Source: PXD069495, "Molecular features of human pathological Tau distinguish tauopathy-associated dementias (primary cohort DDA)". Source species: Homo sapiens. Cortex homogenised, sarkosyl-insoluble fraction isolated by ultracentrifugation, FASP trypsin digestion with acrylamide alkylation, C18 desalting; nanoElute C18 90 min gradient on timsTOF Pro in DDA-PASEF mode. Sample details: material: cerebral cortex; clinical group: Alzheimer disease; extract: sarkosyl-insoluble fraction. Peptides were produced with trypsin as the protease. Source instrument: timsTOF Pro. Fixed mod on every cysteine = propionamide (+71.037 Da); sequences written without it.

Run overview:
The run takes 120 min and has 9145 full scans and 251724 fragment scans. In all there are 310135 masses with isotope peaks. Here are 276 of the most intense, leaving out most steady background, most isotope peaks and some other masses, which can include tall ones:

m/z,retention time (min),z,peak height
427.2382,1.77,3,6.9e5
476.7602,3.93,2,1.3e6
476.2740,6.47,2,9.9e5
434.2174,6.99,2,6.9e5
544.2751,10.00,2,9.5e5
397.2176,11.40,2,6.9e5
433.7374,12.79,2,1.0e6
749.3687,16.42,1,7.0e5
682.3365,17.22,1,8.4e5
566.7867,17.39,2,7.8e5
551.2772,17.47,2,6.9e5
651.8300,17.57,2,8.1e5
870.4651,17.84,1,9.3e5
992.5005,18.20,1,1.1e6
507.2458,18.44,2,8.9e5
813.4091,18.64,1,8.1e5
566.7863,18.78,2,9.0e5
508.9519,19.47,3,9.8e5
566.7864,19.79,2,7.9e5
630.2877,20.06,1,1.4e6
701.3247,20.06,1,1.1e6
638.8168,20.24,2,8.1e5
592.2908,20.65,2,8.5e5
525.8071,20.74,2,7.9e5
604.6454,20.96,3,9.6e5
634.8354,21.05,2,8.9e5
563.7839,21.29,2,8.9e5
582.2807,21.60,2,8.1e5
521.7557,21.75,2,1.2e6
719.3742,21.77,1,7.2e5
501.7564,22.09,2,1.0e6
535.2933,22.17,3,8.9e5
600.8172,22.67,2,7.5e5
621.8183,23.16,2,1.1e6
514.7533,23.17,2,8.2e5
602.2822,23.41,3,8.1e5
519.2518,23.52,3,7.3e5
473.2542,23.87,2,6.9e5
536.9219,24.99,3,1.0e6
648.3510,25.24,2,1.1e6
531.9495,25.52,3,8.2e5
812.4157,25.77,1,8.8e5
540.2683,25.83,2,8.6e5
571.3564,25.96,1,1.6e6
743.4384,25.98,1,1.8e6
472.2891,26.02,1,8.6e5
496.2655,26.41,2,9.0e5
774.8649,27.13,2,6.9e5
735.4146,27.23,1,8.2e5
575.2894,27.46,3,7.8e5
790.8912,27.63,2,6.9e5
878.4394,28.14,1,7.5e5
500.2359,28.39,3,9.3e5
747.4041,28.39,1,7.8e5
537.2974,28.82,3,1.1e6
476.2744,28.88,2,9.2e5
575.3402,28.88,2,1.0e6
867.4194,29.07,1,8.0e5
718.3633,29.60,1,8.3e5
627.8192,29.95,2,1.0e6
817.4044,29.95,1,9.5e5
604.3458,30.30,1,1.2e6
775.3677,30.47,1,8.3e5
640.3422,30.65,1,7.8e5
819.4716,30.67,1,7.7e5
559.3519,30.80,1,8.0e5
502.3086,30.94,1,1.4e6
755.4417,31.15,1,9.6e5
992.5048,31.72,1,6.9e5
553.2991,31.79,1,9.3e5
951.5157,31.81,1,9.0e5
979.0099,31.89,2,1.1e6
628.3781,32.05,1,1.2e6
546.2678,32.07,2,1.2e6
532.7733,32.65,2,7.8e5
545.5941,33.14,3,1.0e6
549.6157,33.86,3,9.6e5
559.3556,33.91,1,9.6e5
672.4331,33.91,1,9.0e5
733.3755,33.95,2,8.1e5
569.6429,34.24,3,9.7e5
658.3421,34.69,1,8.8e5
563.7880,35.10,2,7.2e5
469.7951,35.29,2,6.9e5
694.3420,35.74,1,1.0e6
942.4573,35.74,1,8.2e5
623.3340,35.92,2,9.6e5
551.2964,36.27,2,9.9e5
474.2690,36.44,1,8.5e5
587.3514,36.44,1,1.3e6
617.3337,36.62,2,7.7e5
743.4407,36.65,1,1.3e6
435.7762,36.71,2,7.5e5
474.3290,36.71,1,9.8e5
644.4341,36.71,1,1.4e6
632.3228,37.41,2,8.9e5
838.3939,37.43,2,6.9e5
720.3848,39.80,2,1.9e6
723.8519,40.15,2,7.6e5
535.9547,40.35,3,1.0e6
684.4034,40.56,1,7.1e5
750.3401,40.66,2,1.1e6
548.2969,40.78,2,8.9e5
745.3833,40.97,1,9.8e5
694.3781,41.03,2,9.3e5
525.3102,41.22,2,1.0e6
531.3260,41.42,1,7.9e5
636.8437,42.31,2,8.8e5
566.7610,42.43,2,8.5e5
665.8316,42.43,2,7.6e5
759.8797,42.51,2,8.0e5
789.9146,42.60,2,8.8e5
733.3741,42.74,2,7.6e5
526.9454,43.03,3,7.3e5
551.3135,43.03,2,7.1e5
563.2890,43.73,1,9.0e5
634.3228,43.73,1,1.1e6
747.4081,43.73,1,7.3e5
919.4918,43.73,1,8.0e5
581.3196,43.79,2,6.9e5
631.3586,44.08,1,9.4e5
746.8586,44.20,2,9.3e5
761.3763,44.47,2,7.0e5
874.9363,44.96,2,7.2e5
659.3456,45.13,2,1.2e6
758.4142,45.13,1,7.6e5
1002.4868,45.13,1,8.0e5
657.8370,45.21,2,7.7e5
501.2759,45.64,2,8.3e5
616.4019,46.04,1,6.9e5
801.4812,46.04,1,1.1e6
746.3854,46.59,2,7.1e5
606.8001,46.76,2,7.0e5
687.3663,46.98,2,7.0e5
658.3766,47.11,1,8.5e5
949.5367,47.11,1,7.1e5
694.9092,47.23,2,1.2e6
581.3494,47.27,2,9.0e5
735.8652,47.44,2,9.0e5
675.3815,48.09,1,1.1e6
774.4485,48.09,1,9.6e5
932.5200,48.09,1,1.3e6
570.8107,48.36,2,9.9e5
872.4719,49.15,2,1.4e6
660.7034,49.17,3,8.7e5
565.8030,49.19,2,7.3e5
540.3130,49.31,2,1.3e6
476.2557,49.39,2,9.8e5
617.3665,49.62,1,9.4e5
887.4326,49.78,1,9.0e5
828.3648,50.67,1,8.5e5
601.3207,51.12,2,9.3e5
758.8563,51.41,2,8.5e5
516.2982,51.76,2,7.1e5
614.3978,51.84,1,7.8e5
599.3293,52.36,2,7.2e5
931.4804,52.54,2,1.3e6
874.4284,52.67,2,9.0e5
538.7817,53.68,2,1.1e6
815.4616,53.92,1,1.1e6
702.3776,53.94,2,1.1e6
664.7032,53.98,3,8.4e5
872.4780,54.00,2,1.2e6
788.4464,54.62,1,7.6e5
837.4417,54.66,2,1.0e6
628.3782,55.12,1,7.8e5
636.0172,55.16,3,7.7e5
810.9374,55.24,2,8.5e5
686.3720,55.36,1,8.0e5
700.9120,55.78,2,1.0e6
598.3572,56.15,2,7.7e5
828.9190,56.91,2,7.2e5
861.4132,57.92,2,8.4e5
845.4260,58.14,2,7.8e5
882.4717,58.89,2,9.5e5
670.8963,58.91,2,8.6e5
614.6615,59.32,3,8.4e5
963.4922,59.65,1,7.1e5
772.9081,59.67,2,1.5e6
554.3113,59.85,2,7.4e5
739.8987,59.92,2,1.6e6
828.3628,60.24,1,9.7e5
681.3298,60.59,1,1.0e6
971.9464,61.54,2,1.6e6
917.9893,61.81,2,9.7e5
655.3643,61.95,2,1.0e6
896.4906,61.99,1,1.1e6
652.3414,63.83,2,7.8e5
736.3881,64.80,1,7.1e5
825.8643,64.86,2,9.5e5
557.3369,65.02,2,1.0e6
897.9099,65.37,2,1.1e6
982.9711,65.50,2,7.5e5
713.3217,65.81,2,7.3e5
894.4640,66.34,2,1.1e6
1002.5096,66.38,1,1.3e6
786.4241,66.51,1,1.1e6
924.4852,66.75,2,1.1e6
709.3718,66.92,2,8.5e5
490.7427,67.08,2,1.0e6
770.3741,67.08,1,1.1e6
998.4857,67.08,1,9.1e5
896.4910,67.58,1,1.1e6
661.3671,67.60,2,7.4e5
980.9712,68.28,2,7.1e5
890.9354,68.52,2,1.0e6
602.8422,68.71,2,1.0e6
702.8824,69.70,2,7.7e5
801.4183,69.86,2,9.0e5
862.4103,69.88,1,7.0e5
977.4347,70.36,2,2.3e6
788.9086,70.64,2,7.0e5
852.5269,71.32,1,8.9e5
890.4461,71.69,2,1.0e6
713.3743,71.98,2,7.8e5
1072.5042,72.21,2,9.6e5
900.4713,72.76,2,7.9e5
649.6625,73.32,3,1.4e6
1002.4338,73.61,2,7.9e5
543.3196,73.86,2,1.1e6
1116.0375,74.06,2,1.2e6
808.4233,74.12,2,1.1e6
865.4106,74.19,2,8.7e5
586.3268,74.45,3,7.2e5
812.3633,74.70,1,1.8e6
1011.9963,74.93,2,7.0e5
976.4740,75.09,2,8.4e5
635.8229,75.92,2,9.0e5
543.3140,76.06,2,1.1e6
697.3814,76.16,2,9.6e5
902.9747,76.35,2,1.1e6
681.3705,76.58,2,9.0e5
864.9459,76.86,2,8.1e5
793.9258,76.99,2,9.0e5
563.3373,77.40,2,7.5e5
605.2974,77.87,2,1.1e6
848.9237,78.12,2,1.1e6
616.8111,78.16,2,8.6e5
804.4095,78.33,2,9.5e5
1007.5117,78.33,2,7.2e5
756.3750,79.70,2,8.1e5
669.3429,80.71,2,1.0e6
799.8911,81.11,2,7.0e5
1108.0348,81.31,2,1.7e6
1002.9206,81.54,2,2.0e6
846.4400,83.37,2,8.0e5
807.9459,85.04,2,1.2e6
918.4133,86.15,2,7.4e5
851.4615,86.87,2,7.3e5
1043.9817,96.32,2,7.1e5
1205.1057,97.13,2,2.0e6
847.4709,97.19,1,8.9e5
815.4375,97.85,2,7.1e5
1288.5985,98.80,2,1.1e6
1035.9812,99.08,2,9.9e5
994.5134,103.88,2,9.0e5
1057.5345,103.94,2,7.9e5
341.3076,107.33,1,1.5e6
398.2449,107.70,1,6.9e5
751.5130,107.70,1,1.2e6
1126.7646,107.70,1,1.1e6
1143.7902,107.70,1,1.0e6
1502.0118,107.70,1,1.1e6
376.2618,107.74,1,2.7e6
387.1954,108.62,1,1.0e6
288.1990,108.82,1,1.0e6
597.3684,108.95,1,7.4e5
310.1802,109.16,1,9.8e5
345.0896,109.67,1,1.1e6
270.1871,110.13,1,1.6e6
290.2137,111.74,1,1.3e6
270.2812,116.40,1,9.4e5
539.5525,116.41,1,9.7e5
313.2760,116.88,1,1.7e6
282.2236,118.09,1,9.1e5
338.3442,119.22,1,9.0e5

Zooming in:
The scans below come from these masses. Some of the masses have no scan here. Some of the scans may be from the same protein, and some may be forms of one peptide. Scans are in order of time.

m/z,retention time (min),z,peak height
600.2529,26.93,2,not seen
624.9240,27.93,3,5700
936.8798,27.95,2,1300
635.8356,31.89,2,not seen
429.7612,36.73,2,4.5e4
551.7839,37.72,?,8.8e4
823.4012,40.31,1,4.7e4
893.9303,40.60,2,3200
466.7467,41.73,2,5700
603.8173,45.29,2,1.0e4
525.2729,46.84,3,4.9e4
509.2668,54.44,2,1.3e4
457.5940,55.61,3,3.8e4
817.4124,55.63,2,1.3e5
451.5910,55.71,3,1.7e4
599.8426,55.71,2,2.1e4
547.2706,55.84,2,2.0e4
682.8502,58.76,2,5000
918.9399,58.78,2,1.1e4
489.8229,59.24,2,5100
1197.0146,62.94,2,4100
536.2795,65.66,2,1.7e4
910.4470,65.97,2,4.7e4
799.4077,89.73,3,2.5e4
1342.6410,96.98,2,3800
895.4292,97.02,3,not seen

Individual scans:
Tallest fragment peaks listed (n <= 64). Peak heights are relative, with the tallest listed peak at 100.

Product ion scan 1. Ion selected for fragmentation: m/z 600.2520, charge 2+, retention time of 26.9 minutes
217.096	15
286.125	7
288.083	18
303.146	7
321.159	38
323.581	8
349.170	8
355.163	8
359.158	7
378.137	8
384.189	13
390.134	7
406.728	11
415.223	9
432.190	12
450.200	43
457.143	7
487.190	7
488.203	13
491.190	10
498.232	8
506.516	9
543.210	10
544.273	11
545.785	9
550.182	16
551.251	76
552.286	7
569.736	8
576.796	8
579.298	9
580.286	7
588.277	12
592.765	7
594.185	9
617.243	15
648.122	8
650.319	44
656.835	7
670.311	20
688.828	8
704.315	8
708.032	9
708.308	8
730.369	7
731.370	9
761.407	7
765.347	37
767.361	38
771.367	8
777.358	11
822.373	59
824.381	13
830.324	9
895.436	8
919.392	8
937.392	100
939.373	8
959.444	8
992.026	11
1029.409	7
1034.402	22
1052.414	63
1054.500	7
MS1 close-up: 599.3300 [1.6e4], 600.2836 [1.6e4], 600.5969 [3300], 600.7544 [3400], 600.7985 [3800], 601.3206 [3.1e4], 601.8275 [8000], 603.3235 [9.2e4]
Candidate sequences:
#1 FDDGDVTECK | near certain, 99%
From: Ubiquitin carboxyl-terminal hydrolase 9X (USP9X, Q93008) (or a close relative)
Peak identities:
288.083 → internal-DDG
321.159 → y2
432.190 → y3-H2O
450.200 → y3
550.182 → b5
551.251 → y4
650.319 → y5
765.347 → y6
822.373 → y7
919.392 → y8-H2O
937.392 → y8
1034.402 → y9-H2O
1052.414 → y9

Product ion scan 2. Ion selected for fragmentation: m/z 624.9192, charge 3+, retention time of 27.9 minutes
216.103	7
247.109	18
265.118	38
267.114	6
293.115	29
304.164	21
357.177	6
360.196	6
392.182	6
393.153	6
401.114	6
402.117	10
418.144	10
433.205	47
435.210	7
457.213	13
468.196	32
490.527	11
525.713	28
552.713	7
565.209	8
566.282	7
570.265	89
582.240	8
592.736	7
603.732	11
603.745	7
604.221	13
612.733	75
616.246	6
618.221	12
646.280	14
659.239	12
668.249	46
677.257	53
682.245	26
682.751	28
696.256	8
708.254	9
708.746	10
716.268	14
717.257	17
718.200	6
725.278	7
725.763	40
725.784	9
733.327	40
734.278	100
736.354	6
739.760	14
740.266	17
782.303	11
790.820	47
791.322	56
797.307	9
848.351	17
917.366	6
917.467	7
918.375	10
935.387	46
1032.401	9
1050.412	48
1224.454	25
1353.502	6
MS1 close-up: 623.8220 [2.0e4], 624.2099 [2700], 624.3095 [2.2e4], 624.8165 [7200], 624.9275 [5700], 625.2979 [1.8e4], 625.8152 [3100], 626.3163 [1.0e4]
Candidate sequences:
#1 EYINECDSDYHEER | near certain, 99%
From: Ubiquitin carboxyl-terminal hydrolase 9X (USP9X, Q93008)
Peak identities:
265.118 → a2
293.115 → b2
304.164 → y2
357.177 → internal-INE
433.205 → y3
468.196 → y7++
525.713 → y8++
570.265 → y4
603.732 → y9-H2O++
604.221 → y9-NH3++
612.733 → y9++
668.249 → y10-H2O++
677.257 → y10++
725.278 → y11-H2O++
725.763 → y11-NH3++
725.784 → y11-H2O++ isotope
733.327 → y5
734.278 → y11++
782.303 → y12-NH3++
790.820 → y12++
791.322 → y12++ isotope
848.351 → y6
917.366 → y7-H2O
935.387 → y7
1032.401 → y8-H2O
1050.412 → y8
1224.454 → y9
1353.502 → y10

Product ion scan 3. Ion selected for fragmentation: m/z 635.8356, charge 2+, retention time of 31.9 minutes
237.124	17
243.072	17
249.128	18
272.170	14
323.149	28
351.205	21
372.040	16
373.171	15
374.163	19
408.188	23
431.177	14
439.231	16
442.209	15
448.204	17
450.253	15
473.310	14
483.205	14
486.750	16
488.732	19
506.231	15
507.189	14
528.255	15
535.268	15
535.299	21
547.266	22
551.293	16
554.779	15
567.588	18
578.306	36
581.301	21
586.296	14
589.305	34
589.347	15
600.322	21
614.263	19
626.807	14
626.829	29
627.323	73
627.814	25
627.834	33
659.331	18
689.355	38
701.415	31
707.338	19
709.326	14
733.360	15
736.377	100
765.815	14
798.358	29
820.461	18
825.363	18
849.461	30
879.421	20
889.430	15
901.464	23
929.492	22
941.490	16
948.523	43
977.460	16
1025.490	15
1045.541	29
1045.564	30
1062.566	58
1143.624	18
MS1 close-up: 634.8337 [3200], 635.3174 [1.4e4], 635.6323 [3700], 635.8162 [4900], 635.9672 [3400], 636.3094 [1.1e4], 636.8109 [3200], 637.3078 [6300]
Candidate sequences:
#1 AHNVLFNVSNR | near certain, 99%
From: Ubiquitin carboxyl-terminal hydrolase 9X (USP9X, Q93008)
Peak identities:
323.149 → b3
439.231 → b8-H2O++
535.299 → b5
589.305 → y5
600.322 → y10++
626.829 → parent-H2O++
627.323 → parent-NH3++
736.377 → y6
849.461 → y7
948.523 → y8
1045.541 → y9-NH3
1062.566 → y9

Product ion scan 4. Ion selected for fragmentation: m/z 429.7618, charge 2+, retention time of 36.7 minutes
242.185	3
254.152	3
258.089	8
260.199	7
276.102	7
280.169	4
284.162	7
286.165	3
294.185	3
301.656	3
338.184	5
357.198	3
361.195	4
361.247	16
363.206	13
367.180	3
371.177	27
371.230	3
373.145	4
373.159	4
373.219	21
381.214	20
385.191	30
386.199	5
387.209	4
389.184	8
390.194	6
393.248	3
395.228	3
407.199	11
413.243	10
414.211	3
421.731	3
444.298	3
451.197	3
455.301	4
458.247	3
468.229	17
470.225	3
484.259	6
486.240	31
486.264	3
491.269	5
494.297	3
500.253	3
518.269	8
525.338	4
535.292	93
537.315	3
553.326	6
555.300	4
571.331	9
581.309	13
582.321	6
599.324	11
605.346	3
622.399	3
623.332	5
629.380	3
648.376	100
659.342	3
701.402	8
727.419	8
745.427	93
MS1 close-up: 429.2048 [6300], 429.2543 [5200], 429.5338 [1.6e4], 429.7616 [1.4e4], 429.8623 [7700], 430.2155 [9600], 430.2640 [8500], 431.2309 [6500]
Candidate sequences:
#1 IPICTLK | near certain, 99%
From: Ubiquitin-like modifier-activating enzyme 1 (UBA1, P22314)
Peak identities:
242.185 → y2-H2O
258.089 → internal-CT-H2O
260.199 → y2
276.102 → internal-CT
361.247 → y3
371.177 → internal-ICT-H2O
373.219 → y6++
385.191 → internal-PIC
389.184 → internal-ICT
486.240 → internal-PICT
518.269 → y4-NH3
535.292 → y4
571.331 → a5
581.309 → b5-H2O
599.324 → b5
648.376 → y5
727.419 → y6-H2O
745.427 → y6

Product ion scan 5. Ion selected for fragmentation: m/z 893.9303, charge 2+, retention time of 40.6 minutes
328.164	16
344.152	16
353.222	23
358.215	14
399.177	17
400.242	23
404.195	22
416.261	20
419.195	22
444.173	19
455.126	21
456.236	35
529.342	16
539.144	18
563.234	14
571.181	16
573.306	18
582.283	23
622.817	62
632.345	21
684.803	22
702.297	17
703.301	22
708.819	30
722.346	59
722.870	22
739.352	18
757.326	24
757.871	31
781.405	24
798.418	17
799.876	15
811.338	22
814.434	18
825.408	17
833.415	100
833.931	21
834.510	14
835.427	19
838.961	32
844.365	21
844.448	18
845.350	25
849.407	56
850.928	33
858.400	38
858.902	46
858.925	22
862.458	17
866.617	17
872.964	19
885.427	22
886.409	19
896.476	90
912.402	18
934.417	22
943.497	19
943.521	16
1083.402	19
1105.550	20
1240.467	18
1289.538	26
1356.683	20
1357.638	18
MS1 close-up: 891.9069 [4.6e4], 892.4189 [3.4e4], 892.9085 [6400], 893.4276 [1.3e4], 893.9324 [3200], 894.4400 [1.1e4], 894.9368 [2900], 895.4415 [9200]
Candidate sequences:
#1 SGQASGGHYYSYIIQR | likely, 65%
From: Ubiquitin carboxyl-terminal hydrolase 9X (USP9X, Q93008) (or a close relative), if the peptide is right
Peak identities:
344.152 → b4
416.261 → y3
529.342 → y4
722.346 → y12++
757.871 → y13++
845.350 → b9
885.427 → parent-NH3++
1105.550 → y8
1356.683 → y11

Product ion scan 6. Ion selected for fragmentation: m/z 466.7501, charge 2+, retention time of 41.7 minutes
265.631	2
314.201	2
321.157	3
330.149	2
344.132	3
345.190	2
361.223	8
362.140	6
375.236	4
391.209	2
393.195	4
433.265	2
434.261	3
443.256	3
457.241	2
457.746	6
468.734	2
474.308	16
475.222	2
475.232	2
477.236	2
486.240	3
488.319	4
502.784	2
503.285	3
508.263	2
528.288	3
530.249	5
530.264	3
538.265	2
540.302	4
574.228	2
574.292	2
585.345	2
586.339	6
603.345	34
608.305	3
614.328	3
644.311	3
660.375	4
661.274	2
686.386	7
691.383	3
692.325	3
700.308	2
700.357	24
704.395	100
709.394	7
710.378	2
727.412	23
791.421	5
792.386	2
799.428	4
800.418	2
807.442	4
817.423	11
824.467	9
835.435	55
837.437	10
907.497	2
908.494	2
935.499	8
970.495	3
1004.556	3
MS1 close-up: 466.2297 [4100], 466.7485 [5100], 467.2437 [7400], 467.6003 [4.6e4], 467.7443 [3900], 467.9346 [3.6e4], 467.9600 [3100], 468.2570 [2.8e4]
Candidate sequences:
#1 PMTEIVSR | near certain, 99%
From: Ubiquitin-like modifier-activating enzyme 1 (UBA1, P22314)
Peak identities:
330.149 → b3
361.223 → y3
362.140 → internal-MTE
457.746 → parent-H2O++
474.308 → y4
475.222 → internal-MTEI
585.345 → y5-H2O
603.345 → y5
686.386 → y6-H2O
704.395 → y6
817.423 → y7-H2O
835.435 → y7

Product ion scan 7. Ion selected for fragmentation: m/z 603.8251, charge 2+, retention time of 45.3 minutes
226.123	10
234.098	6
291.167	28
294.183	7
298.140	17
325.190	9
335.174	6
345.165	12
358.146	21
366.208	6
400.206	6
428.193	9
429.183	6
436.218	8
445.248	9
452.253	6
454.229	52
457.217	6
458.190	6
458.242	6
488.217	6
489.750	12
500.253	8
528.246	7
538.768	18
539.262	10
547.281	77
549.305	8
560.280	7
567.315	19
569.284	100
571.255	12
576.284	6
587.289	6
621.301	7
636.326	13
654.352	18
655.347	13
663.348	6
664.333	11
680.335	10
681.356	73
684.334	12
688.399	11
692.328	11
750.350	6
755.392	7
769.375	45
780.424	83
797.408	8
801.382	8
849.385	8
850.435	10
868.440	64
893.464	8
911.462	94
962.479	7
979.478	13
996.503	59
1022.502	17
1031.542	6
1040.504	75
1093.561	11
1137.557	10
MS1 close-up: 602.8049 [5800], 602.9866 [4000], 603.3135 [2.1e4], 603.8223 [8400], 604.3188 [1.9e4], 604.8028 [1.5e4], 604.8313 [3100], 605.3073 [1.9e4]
Candidate sequences:
#1 LPQVDTTGTFK | near certain, 99%
From: Long-chain fatty acid transport protein 1 (SLC27A1, Q6PCB7)
Peak identities:
294.183 → y2
325.190 → internal-PQV
452.253 → y4
489.750 → y9-H2O++
538.768 → y10-NH3++
547.281 → y10++
636.326 → b6-H2O
654.352 → b6
755.392 → b7
769.375 → y7
850.435 → y8-H2O
868.440 → y8
979.478 → y9-NH3
996.503 → y9
1093.561 → y10

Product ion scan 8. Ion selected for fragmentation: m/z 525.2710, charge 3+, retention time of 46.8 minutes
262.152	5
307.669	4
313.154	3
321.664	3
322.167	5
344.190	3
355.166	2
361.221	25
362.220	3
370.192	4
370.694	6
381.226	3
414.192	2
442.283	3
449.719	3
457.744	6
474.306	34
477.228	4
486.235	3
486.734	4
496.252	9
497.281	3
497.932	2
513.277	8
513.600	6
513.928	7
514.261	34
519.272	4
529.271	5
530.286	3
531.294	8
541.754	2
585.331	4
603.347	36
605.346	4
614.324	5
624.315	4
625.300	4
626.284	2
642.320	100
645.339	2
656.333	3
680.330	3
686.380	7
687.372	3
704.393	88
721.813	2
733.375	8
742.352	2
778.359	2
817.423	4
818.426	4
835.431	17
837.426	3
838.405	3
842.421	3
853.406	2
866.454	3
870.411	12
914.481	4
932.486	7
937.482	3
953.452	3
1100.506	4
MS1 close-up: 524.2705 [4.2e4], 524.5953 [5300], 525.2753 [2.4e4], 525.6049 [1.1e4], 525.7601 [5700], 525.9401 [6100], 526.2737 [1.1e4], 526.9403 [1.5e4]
Against scan 6, this peptide measures about 641.31 Da heavier. Recurring here: that scan's y3, y4, y5, y6 and y7.
Candidate sequences:
#1 ERLDQPMTEIVSR | near certain, 99%
From: Ubiquitin-like modifier-activating enzyme 1 (UBA1, P22314)
Peak identities:
262.152 → y2
313.154 → b5-NH3++
321.664 → b5++
344.190 → y3-NH3
361.221 → y3
370.192 → b6++
381.226 → b3-H2O
457.744 → y8-H2O++
474.306 → y4
477.228 → b8-H2O++
486.235 → b8++
496.252 → b4-H2O
513.277 → internal-RLDQ
514.261 → b4
519.272 → parent-H2O+++
541.754 → b9-H2O++
585.331 → y5-H2O
603.347 → y5
614.324 → a5
624.315 → b5-H2O
625.300 → b5-NH3
642.320 → b5
686.380 → y6-H2O
687.372 → y6-NH3
704.393 → y6
817.423 → y7-H2O
818.426 → y7-H2O isotope
835.431 → y7
842.421 → a7
870.411 → b7
914.481 → y8-H2O
932.486 → y8
953.452 → b8-H2O
1100.506 → b9

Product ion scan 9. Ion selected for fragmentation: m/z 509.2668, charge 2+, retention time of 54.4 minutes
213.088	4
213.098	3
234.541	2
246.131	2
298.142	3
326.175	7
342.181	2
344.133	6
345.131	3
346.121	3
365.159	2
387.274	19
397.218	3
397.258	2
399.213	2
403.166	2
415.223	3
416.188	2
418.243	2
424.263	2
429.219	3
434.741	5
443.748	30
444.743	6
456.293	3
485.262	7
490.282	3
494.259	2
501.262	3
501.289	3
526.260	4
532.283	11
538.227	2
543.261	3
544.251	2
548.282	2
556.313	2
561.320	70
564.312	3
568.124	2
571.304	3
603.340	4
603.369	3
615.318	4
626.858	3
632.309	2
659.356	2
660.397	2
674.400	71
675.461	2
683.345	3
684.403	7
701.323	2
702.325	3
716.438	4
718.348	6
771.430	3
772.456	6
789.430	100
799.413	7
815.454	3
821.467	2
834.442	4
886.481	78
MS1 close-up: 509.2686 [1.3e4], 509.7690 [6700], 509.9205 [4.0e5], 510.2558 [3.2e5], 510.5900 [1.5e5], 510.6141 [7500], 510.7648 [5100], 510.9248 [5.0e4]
Candidate sequences:
#1 MPDICVIR | near certain, 99%
From: Ubiquitin carboxyl-terminal hydrolase 9X (USP9X, Q93008) (or a close relative)
Peak identities:
213.088 → internal-PD
326.175 → internal-PDI
344.133 → b3
387.274 → y3
403.166 → internal-DIC
434.741 → y7-H2O++
443.748 → y7++
561.320 → y4
674.400 → y5
771.430 → y6-H2O
789.430 → y6
886.481 → y7

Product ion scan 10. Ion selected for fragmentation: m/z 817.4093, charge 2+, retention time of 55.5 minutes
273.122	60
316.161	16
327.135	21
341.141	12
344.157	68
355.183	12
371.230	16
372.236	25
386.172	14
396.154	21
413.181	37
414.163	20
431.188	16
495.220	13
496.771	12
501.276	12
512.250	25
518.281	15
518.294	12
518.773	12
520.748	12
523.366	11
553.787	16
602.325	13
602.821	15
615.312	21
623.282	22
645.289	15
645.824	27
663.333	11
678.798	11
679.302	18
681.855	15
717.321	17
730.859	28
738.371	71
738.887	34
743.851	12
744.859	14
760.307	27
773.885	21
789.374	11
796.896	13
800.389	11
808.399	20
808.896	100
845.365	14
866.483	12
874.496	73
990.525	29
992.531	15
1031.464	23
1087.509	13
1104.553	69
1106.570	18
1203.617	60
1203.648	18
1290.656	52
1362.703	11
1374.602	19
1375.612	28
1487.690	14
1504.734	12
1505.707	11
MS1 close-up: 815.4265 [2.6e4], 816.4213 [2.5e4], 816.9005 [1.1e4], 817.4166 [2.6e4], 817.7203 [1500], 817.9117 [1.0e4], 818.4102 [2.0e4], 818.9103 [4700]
Candidate sequences:
#1 SANASVDDSRLEELK | near certain, 99%
From: Ubiquitin-like modifier-activating enzyme 1 (UBA1, P22314)
Peak identities:
273.122 → b3
316.161 → a4
327.135 → b4-NH3
344.157 → b4
371.230 → y3-H2O
413.181 → b5-H2O
414.163 → b5-NH3
431.188 → b5
512.250 → b6-H2O
518.281 → y4
623.282 → b12++
645.289 → b7
645.824 → y11++
678.798 → b13-H2O++
679.302 → b13-NH3++
738.371 → y13++
760.307 → b8
773.885 → y14++
808.399 → parent-H2O++
808.896 → parent-NH3++
874.496 → y7
1087.509 → y9-NH3
1104.553 → y9
1203.617 → y10
1290.656 → y11
1374.602 → b13
1375.612 → b13 isotope
1487.690 → b14

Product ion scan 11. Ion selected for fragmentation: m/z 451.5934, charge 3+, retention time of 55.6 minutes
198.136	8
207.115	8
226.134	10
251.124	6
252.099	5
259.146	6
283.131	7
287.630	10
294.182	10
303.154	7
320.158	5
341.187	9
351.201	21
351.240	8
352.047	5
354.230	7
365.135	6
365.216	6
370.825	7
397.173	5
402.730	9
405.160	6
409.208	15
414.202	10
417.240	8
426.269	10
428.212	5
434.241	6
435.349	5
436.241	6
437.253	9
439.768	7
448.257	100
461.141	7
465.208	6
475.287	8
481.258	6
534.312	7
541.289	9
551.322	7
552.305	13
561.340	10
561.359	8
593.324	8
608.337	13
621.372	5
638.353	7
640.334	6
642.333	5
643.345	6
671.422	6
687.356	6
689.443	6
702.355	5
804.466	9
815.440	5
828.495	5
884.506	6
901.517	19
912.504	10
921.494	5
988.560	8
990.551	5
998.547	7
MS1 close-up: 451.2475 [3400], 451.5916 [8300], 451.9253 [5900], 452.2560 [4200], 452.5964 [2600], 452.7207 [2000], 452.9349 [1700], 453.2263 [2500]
Candidate sequences:
#1 AT(-18.01)LPSPDKLPGFK | likely, 70%
#2 ATLPS(-18.01)PDKLPGFK | long shot, 15%
From: Ubiquitin-like modifier-activating enzyme 1 (UBA1, P22314)
Peak identities (best match):
294.182 → y2
351.201 → y3
365.216 → b4
397.173 → internal-PSPD
402.730 → y7++
428.212 → internal-SPDK
434.241 → b5-H2O
448.257 → y4
551.322 → internal-PDKLP
561.340 → y5
638.353 → internal-PSPDKL
689.443 → y6
804.466 → y7
901.517 → y8
988.560 → y9

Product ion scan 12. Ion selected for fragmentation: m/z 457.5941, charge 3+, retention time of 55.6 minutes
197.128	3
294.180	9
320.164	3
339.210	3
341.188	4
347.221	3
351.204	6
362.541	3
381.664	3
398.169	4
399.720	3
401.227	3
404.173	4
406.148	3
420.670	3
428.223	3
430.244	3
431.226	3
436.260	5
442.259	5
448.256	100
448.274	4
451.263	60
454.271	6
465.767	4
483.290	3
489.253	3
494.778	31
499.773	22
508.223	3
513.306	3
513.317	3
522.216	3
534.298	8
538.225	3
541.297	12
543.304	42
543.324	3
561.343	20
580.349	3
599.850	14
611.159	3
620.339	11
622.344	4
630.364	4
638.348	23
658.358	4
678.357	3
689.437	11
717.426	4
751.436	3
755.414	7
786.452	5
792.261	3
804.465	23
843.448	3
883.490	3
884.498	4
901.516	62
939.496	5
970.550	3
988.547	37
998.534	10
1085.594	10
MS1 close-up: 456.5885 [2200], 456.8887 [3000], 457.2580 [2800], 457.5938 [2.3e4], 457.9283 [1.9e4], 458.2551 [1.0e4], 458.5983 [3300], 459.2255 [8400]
Candidate sequences:
#1 ATLPSPDKLPGFK | near certain, 99%
From: Ubiquitin-like modifier-activating enzyme 1 (UBA1, P22314)
Peak identities:
294.180 → y2
351.204 → y3
362.541 → y10+++
430.244 → y4-H2O
431.226 → y4-NH3
442.259 → y8-H2O++
448.256 → y4
451.263 → y8++
454.271 → internal-PDKL
494.778 → y9++
534.298 → y10-H2O++
543.304 → y10++
561.343 → y5
599.850 → y11++
638.348 → internal-PSPDKL
689.437 → y6
786.452 → y7-H2O
804.465 → y7
884.498 → y8-NH3
901.516 → y8
970.550 → y9-H2O
988.547 → y9
1085.594 → y10

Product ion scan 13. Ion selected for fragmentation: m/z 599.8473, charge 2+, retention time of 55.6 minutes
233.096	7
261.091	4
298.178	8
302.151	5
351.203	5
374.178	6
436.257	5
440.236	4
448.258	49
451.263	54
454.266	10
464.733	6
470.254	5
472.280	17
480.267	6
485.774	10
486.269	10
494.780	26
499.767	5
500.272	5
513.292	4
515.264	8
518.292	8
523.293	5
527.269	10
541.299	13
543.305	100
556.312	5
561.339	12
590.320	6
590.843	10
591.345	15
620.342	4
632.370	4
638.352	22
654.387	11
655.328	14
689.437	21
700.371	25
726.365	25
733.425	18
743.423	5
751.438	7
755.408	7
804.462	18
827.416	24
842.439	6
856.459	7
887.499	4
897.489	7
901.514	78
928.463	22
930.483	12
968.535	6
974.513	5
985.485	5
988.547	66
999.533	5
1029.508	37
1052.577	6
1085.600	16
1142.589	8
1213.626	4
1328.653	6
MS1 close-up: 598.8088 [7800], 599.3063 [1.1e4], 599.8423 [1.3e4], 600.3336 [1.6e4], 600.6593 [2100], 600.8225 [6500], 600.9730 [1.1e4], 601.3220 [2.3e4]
Relative to scan 12, this peptide measures about 172.08 Da lighter. Recurring here: scan 12's y6, y7, y8, y8++, y9, y9++, y10 and y10++.
Candidate sequences:
#1 LPSPDKLPGFK | near certain, 99%
From: Ubiquitin-like modifier-activating enzyme 1 (UBA1, P22314)
Peak identities:
298.178 → b3
302.151 → internal-PGF
351.203 → y3
448.258 → y4
451.263 → y8++
454.266 → internal-PDKL
485.774 → y9-H2O++
486.269 → y9-NH3++
494.780 → y9++
543.305 → y10++
561.339 → y5
590.843 → parent-H2O++
591.345 → parent-H2O++ isotope
620.342 → b6-H2O
638.352 → b6
689.437 → y6
733.425 → b7-H2O
751.438 → b7
804.462 → y7
887.499 → b9-H2O
901.514 → y8
988.547 → y9
1052.577 → b10
1085.600 → y10

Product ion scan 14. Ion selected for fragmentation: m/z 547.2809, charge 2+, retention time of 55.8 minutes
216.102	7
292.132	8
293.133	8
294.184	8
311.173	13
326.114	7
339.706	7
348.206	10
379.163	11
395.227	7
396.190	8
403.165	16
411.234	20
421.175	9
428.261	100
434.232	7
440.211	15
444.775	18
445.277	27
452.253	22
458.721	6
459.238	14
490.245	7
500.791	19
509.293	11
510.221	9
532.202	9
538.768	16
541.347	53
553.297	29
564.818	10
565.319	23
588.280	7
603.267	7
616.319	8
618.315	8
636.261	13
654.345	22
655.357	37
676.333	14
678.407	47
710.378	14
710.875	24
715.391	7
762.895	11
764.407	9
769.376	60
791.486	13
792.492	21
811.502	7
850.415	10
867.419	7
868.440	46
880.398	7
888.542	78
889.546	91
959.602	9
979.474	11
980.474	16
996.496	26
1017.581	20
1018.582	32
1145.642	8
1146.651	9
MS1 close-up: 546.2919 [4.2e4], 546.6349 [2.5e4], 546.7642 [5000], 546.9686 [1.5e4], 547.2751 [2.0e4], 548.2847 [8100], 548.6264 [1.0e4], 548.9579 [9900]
Relative to scan 7, the neutral mass is about 113.09 Da lighter. Shared peaks include that scan's y2, y4, y7, y8 and y9.
Candidate sequences:
#1 PQVDTTGTFK | near certain, 99%
From: Long-chain fatty acid transport protein 1 (SLC27A1, Q6PCB7)
Peak identities:
294.184 → y2
395.227 → y3
434.232 → y4-H2O
440.211 → b4
452.253 → y4
490.245 → y9-NH3++
538.768 → parent-NH3++
553.297 → y5
654.345 → y6
769.376 → y7
850.415 → y8-H2O
868.440 → y8
979.474 → y9-NH3
996.496 → y9

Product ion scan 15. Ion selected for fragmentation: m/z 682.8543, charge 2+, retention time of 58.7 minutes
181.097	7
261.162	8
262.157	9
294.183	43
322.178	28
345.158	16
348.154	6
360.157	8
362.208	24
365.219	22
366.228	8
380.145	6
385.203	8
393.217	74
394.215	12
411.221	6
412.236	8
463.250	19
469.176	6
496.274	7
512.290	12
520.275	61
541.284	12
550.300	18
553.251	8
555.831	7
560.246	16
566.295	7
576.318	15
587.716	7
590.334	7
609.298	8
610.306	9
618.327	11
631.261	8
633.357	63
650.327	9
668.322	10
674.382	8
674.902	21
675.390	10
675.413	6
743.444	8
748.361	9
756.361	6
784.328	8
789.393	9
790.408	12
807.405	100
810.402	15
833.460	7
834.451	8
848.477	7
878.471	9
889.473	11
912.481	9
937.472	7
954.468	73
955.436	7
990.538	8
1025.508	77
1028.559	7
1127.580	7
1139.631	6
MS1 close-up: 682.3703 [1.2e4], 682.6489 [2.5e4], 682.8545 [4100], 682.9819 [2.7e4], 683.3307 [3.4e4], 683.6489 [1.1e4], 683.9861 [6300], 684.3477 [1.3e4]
Candidate sequences:
#1 EPLAFCLGTSGAK | near certain, 99%
From: Long-chain fatty acid transport protein 1 (SLC27A1, Q6PCB7)
Peak identities:
322.178 → b3-H2O
345.158 → internal-CLG
362.208 → y4
393.217 → b4-H2O
411.221 → b4
463.250 → y5
520.275 → y6
618.327 → y12++
633.357 → y7
789.393 → y8-H2O
807.405 → y8
954.468 → y9
1025.508 → y10

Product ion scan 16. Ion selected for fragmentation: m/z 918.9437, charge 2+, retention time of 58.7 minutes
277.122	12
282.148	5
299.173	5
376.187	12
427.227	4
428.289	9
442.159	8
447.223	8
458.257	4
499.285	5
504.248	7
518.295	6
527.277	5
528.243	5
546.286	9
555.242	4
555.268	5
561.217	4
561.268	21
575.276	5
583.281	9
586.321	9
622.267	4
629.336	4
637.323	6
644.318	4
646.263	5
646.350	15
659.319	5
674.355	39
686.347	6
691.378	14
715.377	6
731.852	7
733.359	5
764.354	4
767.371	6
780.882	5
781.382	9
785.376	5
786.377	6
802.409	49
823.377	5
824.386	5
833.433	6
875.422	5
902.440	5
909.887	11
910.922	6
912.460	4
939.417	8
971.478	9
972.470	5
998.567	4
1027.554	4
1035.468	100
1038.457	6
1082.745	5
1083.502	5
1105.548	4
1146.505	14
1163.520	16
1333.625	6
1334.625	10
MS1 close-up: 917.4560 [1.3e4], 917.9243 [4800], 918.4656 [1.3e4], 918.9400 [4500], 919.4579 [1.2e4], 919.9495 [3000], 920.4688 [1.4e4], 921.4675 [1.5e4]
Candidate sequences:
#1 FEVQGLQPN(+0.98)GEEM(+15.99)TLK | very likely, 95%
From: Ubiquitin-like modifier-activating enzyme 1 (UBA1, P22314)
Peak identities:
277.122 → b2
299.173 → internal-QGL
376.187 → b3
427.227 → internal-QGLQ
504.248 → b4
561.268 → b5
637.323 → y5
674.355 → b6
780.882 → y14++
781.382 → y14++ isotope
785.376 → b7-NH3
802.409 → b7
823.377 → y7
824.386 → y7 isotope
1035.468 → y9
1146.505 → y10-NH3
1163.520 → y10
1333.625 → y12
1334.625 → y12 isotope

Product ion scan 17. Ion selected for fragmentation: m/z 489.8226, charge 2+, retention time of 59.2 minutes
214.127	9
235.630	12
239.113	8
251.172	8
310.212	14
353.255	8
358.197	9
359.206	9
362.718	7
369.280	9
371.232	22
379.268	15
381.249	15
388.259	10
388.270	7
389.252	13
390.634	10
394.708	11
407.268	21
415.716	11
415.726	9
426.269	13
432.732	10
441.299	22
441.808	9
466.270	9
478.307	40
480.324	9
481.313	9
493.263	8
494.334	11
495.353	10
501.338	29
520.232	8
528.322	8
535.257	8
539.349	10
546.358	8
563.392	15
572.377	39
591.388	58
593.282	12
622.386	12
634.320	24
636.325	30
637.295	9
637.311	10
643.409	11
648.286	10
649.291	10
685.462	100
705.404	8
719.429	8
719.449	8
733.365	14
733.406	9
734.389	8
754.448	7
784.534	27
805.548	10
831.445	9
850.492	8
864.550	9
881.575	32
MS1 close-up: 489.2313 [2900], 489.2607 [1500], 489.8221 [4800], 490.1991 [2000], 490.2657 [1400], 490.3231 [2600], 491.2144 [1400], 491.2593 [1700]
Candidate sequences:
#1 PPVLAIQLK | near certain, 99%
From: Ubiquitin carboxyl-terminal hydrolase 9X (USP9X, Q93008)
Peak identities:
251.172 → y4++
310.212 → internal-PVL
371.232 → y3-NH3
381.249 → internal-PVLA
388.259 → y3
389.252 → b4-H2O
407.268 → b4
441.299 → y8++
478.307 → b5
481.313 → parent-NH3++
494.334 → internal-PVLAI
501.338 → y4
563.392 → a6
572.377 → y5
591.388 → b6
685.462 → y6
719.449 → b7
784.534 → y7
864.550 → y8-NH3
881.575 → y8

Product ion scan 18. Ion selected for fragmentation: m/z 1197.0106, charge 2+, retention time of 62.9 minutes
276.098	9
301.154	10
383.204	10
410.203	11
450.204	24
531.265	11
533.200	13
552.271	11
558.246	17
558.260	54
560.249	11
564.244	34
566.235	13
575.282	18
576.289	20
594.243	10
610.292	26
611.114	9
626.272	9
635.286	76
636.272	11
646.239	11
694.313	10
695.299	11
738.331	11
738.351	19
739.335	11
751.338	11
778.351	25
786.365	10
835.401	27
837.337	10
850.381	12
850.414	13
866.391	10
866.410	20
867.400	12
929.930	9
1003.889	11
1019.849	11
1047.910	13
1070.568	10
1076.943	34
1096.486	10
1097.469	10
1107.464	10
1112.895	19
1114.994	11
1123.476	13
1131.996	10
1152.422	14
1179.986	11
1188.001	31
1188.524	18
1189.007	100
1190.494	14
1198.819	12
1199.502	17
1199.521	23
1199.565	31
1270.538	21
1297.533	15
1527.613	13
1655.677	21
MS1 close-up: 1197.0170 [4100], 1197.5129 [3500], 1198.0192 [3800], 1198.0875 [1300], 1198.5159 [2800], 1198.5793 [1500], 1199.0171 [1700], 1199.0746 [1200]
Candidate sequences:
#1 QIGEFYGATECNCSIANMDGK | very likely, 90%
From: Long-chain fatty acid transport protein 1 (SLC27A1, Q6PCB7)
Peak identities:
301.154 → y3-H2O
410.203 → b4-H2O
450.204 → y4
558.260 → b5-NH3
564.244 → y5
575.282 → b5
635.286 → y6
738.351 → b6
778.351 → b7-NH3
835.401 → y8
866.410 → b8
1096.486 → b10
1123.476 → y10
1188.001 → parent-H2O++
1188.524 → parent-NH3++
1270.538 → b11
1297.533 → y11
1527.613 → y13
1655.677 → y15

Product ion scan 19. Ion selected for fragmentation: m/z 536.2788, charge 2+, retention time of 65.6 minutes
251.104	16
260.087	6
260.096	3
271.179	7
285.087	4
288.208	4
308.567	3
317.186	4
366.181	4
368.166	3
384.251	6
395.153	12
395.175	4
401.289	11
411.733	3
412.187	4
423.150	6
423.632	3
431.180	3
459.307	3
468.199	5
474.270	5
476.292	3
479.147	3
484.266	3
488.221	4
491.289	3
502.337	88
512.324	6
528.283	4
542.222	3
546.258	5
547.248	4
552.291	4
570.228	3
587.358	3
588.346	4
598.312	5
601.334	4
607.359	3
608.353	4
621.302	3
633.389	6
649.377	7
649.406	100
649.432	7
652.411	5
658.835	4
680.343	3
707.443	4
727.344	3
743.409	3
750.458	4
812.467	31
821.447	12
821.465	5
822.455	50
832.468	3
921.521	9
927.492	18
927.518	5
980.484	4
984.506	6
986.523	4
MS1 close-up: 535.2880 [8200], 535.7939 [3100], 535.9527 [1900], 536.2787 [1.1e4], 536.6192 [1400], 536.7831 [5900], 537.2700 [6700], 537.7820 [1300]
Candidate sequences:
#1 SGDYFTLLR | near certain, 99%
From: Ubiquitin carboxyl-terminal hydrolase 9X (USP9X, Q93008) (or a close relative)
Peak identities:
260.087 → b3
271.179 → y2-NH3
288.208 → y2
401.289 → y3
412.187 → internal-YFT
423.150 → b4
502.337 → y4
542.222 → a5
570.228 → b5
649.406 → y5
812.467 → y6
927.492 → y7
984.506 → y8

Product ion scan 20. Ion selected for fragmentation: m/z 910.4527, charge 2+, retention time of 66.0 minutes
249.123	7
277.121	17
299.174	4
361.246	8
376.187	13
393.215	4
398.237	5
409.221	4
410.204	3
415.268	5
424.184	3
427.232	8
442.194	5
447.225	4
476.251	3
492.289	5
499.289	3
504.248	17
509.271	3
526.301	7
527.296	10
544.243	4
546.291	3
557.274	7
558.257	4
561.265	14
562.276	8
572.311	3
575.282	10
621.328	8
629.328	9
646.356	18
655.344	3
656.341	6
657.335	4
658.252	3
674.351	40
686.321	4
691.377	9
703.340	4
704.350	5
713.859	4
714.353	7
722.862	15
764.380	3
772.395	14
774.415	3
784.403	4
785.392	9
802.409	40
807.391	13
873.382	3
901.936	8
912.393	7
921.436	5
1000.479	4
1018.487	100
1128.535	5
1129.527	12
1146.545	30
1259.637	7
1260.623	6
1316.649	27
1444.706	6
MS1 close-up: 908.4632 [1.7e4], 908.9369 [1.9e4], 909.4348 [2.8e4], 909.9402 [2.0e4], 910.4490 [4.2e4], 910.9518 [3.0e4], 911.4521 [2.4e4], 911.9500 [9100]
Compared with scan 16, this peptide measures about 16.98 Da lighter. Shared peaks include scan 16's b2, b3, b4, b5, b6 and b7. Shifted by that mass, divided by the ion's charge: scan 16's y9 to 1018.487, y10 to 1146.545, y12 to 1316.649, y14++ to 772.395.
Candidate sequences:
#1 FEVQGLQPNGEEMTLK | near certain, 99%
From: Ubiquitin-like modifier-activating enzyme 1 (UBA1, P22314)
Peak identities:
249.123 → a2
277.121 → b2
299.174 → internal-QGL
361.246 → y3
376.187 → b3
398.237 → internal-VQGL
427.232 → internal-QGLQ
476.251 → a4
492.289 → y4
504.248 → b4
544.243 → b5-NH3
561.265 → b5
621.328 → y5
646.356 → a6
656.341 → b6-H2O
657.335 → b6-NH3
658.252 → internal-PNGEEM
674.351 → b6
713.859 → y13-H2O++
714.353 → y13-NH3++
722.862 → y13++
772.395 → y14++
774.415 → a7
784.403 → b7-H2O
785.392 → b7-NH3
802.409 → b7
807.391 → y7
901.936 → parent-NH3++
921.436 → y8
1000.479 → y9-H2O
1018.487 → y9
1128.535 → y10-H2O
1129.527 → y10-NH3
1146.545 → y10
1259.637 → y11
1316.649 → y12
1444.706 → y13

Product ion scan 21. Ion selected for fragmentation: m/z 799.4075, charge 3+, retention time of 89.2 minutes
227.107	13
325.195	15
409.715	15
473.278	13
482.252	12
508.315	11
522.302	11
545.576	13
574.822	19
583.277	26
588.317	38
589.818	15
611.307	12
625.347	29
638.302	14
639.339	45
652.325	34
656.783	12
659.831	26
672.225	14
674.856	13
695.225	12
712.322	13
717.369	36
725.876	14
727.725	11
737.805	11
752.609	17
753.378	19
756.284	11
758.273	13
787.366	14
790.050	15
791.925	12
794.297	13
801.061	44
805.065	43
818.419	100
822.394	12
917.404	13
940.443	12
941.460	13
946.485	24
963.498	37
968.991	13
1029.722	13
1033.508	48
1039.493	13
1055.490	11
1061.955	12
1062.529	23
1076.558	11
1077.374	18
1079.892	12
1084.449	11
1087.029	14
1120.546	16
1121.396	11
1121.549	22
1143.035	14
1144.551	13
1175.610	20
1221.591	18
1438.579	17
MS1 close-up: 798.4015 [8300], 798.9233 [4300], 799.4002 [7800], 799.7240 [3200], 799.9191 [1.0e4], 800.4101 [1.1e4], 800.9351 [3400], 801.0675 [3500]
Candidate sequences:
#1 LLHNFPPDQLTSSGAPFWSGPK | very likely, 90%
From: Ubiquitin-like modifier-activating enzyme 1 (UBA1, P22314)
Peak identities:
409.715 → y7++
588.317 → b10++
611.307 → y12++
625.347 → b5
717.369 → b13-NH3++
725.876 → b13++
818.419 → y7
946.485 → y9
1033.508 → y10
1039.493 → b19-H2O++
1062.529 → b9
1120.546 → y11
1121.549 → y11 isotope
1175.610 → b10
1221.591 → y12

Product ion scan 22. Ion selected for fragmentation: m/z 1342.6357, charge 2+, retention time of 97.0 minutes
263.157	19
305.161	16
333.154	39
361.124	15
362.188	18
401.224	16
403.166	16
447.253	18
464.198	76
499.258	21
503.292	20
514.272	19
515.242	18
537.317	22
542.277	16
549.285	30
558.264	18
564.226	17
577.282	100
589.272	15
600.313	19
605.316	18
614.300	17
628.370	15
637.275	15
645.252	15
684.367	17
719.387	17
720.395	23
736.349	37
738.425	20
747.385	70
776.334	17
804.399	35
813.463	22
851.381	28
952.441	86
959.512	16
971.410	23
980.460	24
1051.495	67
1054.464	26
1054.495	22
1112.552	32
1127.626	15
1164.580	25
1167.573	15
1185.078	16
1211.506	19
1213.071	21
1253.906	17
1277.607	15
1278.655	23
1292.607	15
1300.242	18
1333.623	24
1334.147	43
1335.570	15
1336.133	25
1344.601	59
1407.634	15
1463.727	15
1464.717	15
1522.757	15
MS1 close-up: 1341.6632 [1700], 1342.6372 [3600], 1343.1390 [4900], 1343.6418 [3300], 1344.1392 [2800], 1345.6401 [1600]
Candidate sequences:
#1 NFAMIGLGCGEGGEIIVTDMDTIEK | near certain, 99%
From: Ubiquitin-like modifier-activating enzyme 1 (UBA1, P22314)
Peak identities:
305.161 → a3
333.154 → b3
464.198 → b4
549.285 → a5
577.282 → b5
605.316 → y5
719.387 → a7
736.349 → y6
747.385 → b7
804.399 → b8
851.381 → y7
952.441 → y8
1051.495 → y9
1054.495 → y20++
1164.580 → y10
1167.573 → y22-H2O++
1333.623 → parent-H2O++
1334.147 → parent-NH3++
1463.727 → y13

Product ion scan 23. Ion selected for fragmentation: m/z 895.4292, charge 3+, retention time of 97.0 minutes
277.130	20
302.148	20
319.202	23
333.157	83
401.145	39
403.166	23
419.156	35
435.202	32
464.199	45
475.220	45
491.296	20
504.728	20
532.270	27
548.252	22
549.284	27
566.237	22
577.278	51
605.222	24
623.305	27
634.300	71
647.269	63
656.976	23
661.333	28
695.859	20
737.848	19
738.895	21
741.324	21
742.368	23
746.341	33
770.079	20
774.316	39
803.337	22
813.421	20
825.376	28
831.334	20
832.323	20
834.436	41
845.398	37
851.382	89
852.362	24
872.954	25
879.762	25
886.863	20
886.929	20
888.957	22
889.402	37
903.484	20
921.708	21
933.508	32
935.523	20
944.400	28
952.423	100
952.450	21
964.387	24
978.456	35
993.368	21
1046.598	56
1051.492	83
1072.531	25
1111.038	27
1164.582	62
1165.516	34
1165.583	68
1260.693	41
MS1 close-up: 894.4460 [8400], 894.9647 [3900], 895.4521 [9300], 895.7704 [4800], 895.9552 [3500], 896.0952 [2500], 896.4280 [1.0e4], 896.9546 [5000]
The same neutral mass as scan 22, in a different charge state and at about the same time. Recurring here: scan 22's b3, b4, b5, y7, y8, y9 and y10.
Candidate sequences:
#1 NFAMIGLGCGEGGEIIVTDMDTIEK | very likely, 90%
From: Ubiquitin-like modifier-activating enzyme 1 (UBA1, P22314)
Peak identities:
333.157 → b3
464.199 → b4
549.284 → a5
577.278 → b5
634.300 → b6
845.398 → y16-NH3++
851.382 → y7
952.423 → y8
978.456 → b9
1051.492 → y9
1111.038 → y21++
1164.582 → y10
1165.583 → y10 isotope

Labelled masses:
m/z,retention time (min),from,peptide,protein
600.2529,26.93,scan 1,FDDGDVTECK,USP9X (or a close relative)
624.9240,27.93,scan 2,EYINECDSDYHEER,USP9X
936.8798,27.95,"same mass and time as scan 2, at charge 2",EYINECDSDYHEER,USP9X
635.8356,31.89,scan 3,AHNVLFNVSNR,USP9X
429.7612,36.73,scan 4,IPICTLK,UBA1
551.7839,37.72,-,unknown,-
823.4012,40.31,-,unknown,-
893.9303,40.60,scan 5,SGQASGGHYYSYIIQR (uncertain),"USP9X (or a close relative), if the peptide is right"
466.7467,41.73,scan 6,PMTEIVSR,UBA1
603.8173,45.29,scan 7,LPQVDTTGTFK,SLC27A1
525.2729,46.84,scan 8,ERLDQPMTEIVSR,UBA1
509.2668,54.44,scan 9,MPDICVIR,USP9X (or a close relative)
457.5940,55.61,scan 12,ATLPSPDKLPGFK,UBA1
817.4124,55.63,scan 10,SANASVDDSRLEELK,UBA1
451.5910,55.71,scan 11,AT(-18.01)LPSPDKLPGFK (site uncertain),UBA1
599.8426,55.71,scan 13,LPSPDKLPGFK,UBA1
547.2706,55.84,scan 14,PQVDTTGTFK,SLC27A1
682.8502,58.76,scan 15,EPLAFCLGTSGAK,SLC27A1
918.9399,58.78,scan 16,FEVQGLQPN(+0.98)GEEM(+15.99)TLK,UBA1
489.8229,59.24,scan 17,PPVLAIQLK,USP9X
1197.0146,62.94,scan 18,QIGEFYGATECNCSIANMDGK,SLC27A1
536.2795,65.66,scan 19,SGDYFTLLR,USP9X (or a close relative)
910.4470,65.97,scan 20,FEVQGLQPNGEEMTLK,UBA1
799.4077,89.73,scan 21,LLHNFPPDQLTSSGAPFWSGPK,UBA1
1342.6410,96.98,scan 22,NFAMIGLGCGEGGEIIVTDMDTIEK,UBA1
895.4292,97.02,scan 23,NFAMIGLGCGEGGEIIVTDMDTIEK,UBA1

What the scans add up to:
- Scans 1, 2, 3, 9, 17 and 19: 6 peptides of Ubiquitin carboxyl-terminal hydrolase 9X (USP9X, Q93008). These scans cover residues 859-872, 1233-1240, 1372-1380, 1790-1798, 1900-1909 and 2089-2099 of its 2554 residues. 3 of the peptides could also come from a close relative. Scan 5 may belong here too.
- Scans 4, 6, 8, 10, 11, 12, 13, 16, 20, 21, 22 and 23: 9 peptides of Ubiquitin-like modifier-activating enzyme 1 (UBA1, P22314). These scans cover residues 486-510, 629-635, 725-746, 816-843, 958-973 and 1009-1021 of its 1058 residues.
- Scans 7, 14, 15 and 18: 4 peptides of Long-chain fatty acid transport protein 1 (SLC27A1, Q6PCB7). These scans cover residues 165-177, 382-402 and 588-598 of its 646 residues.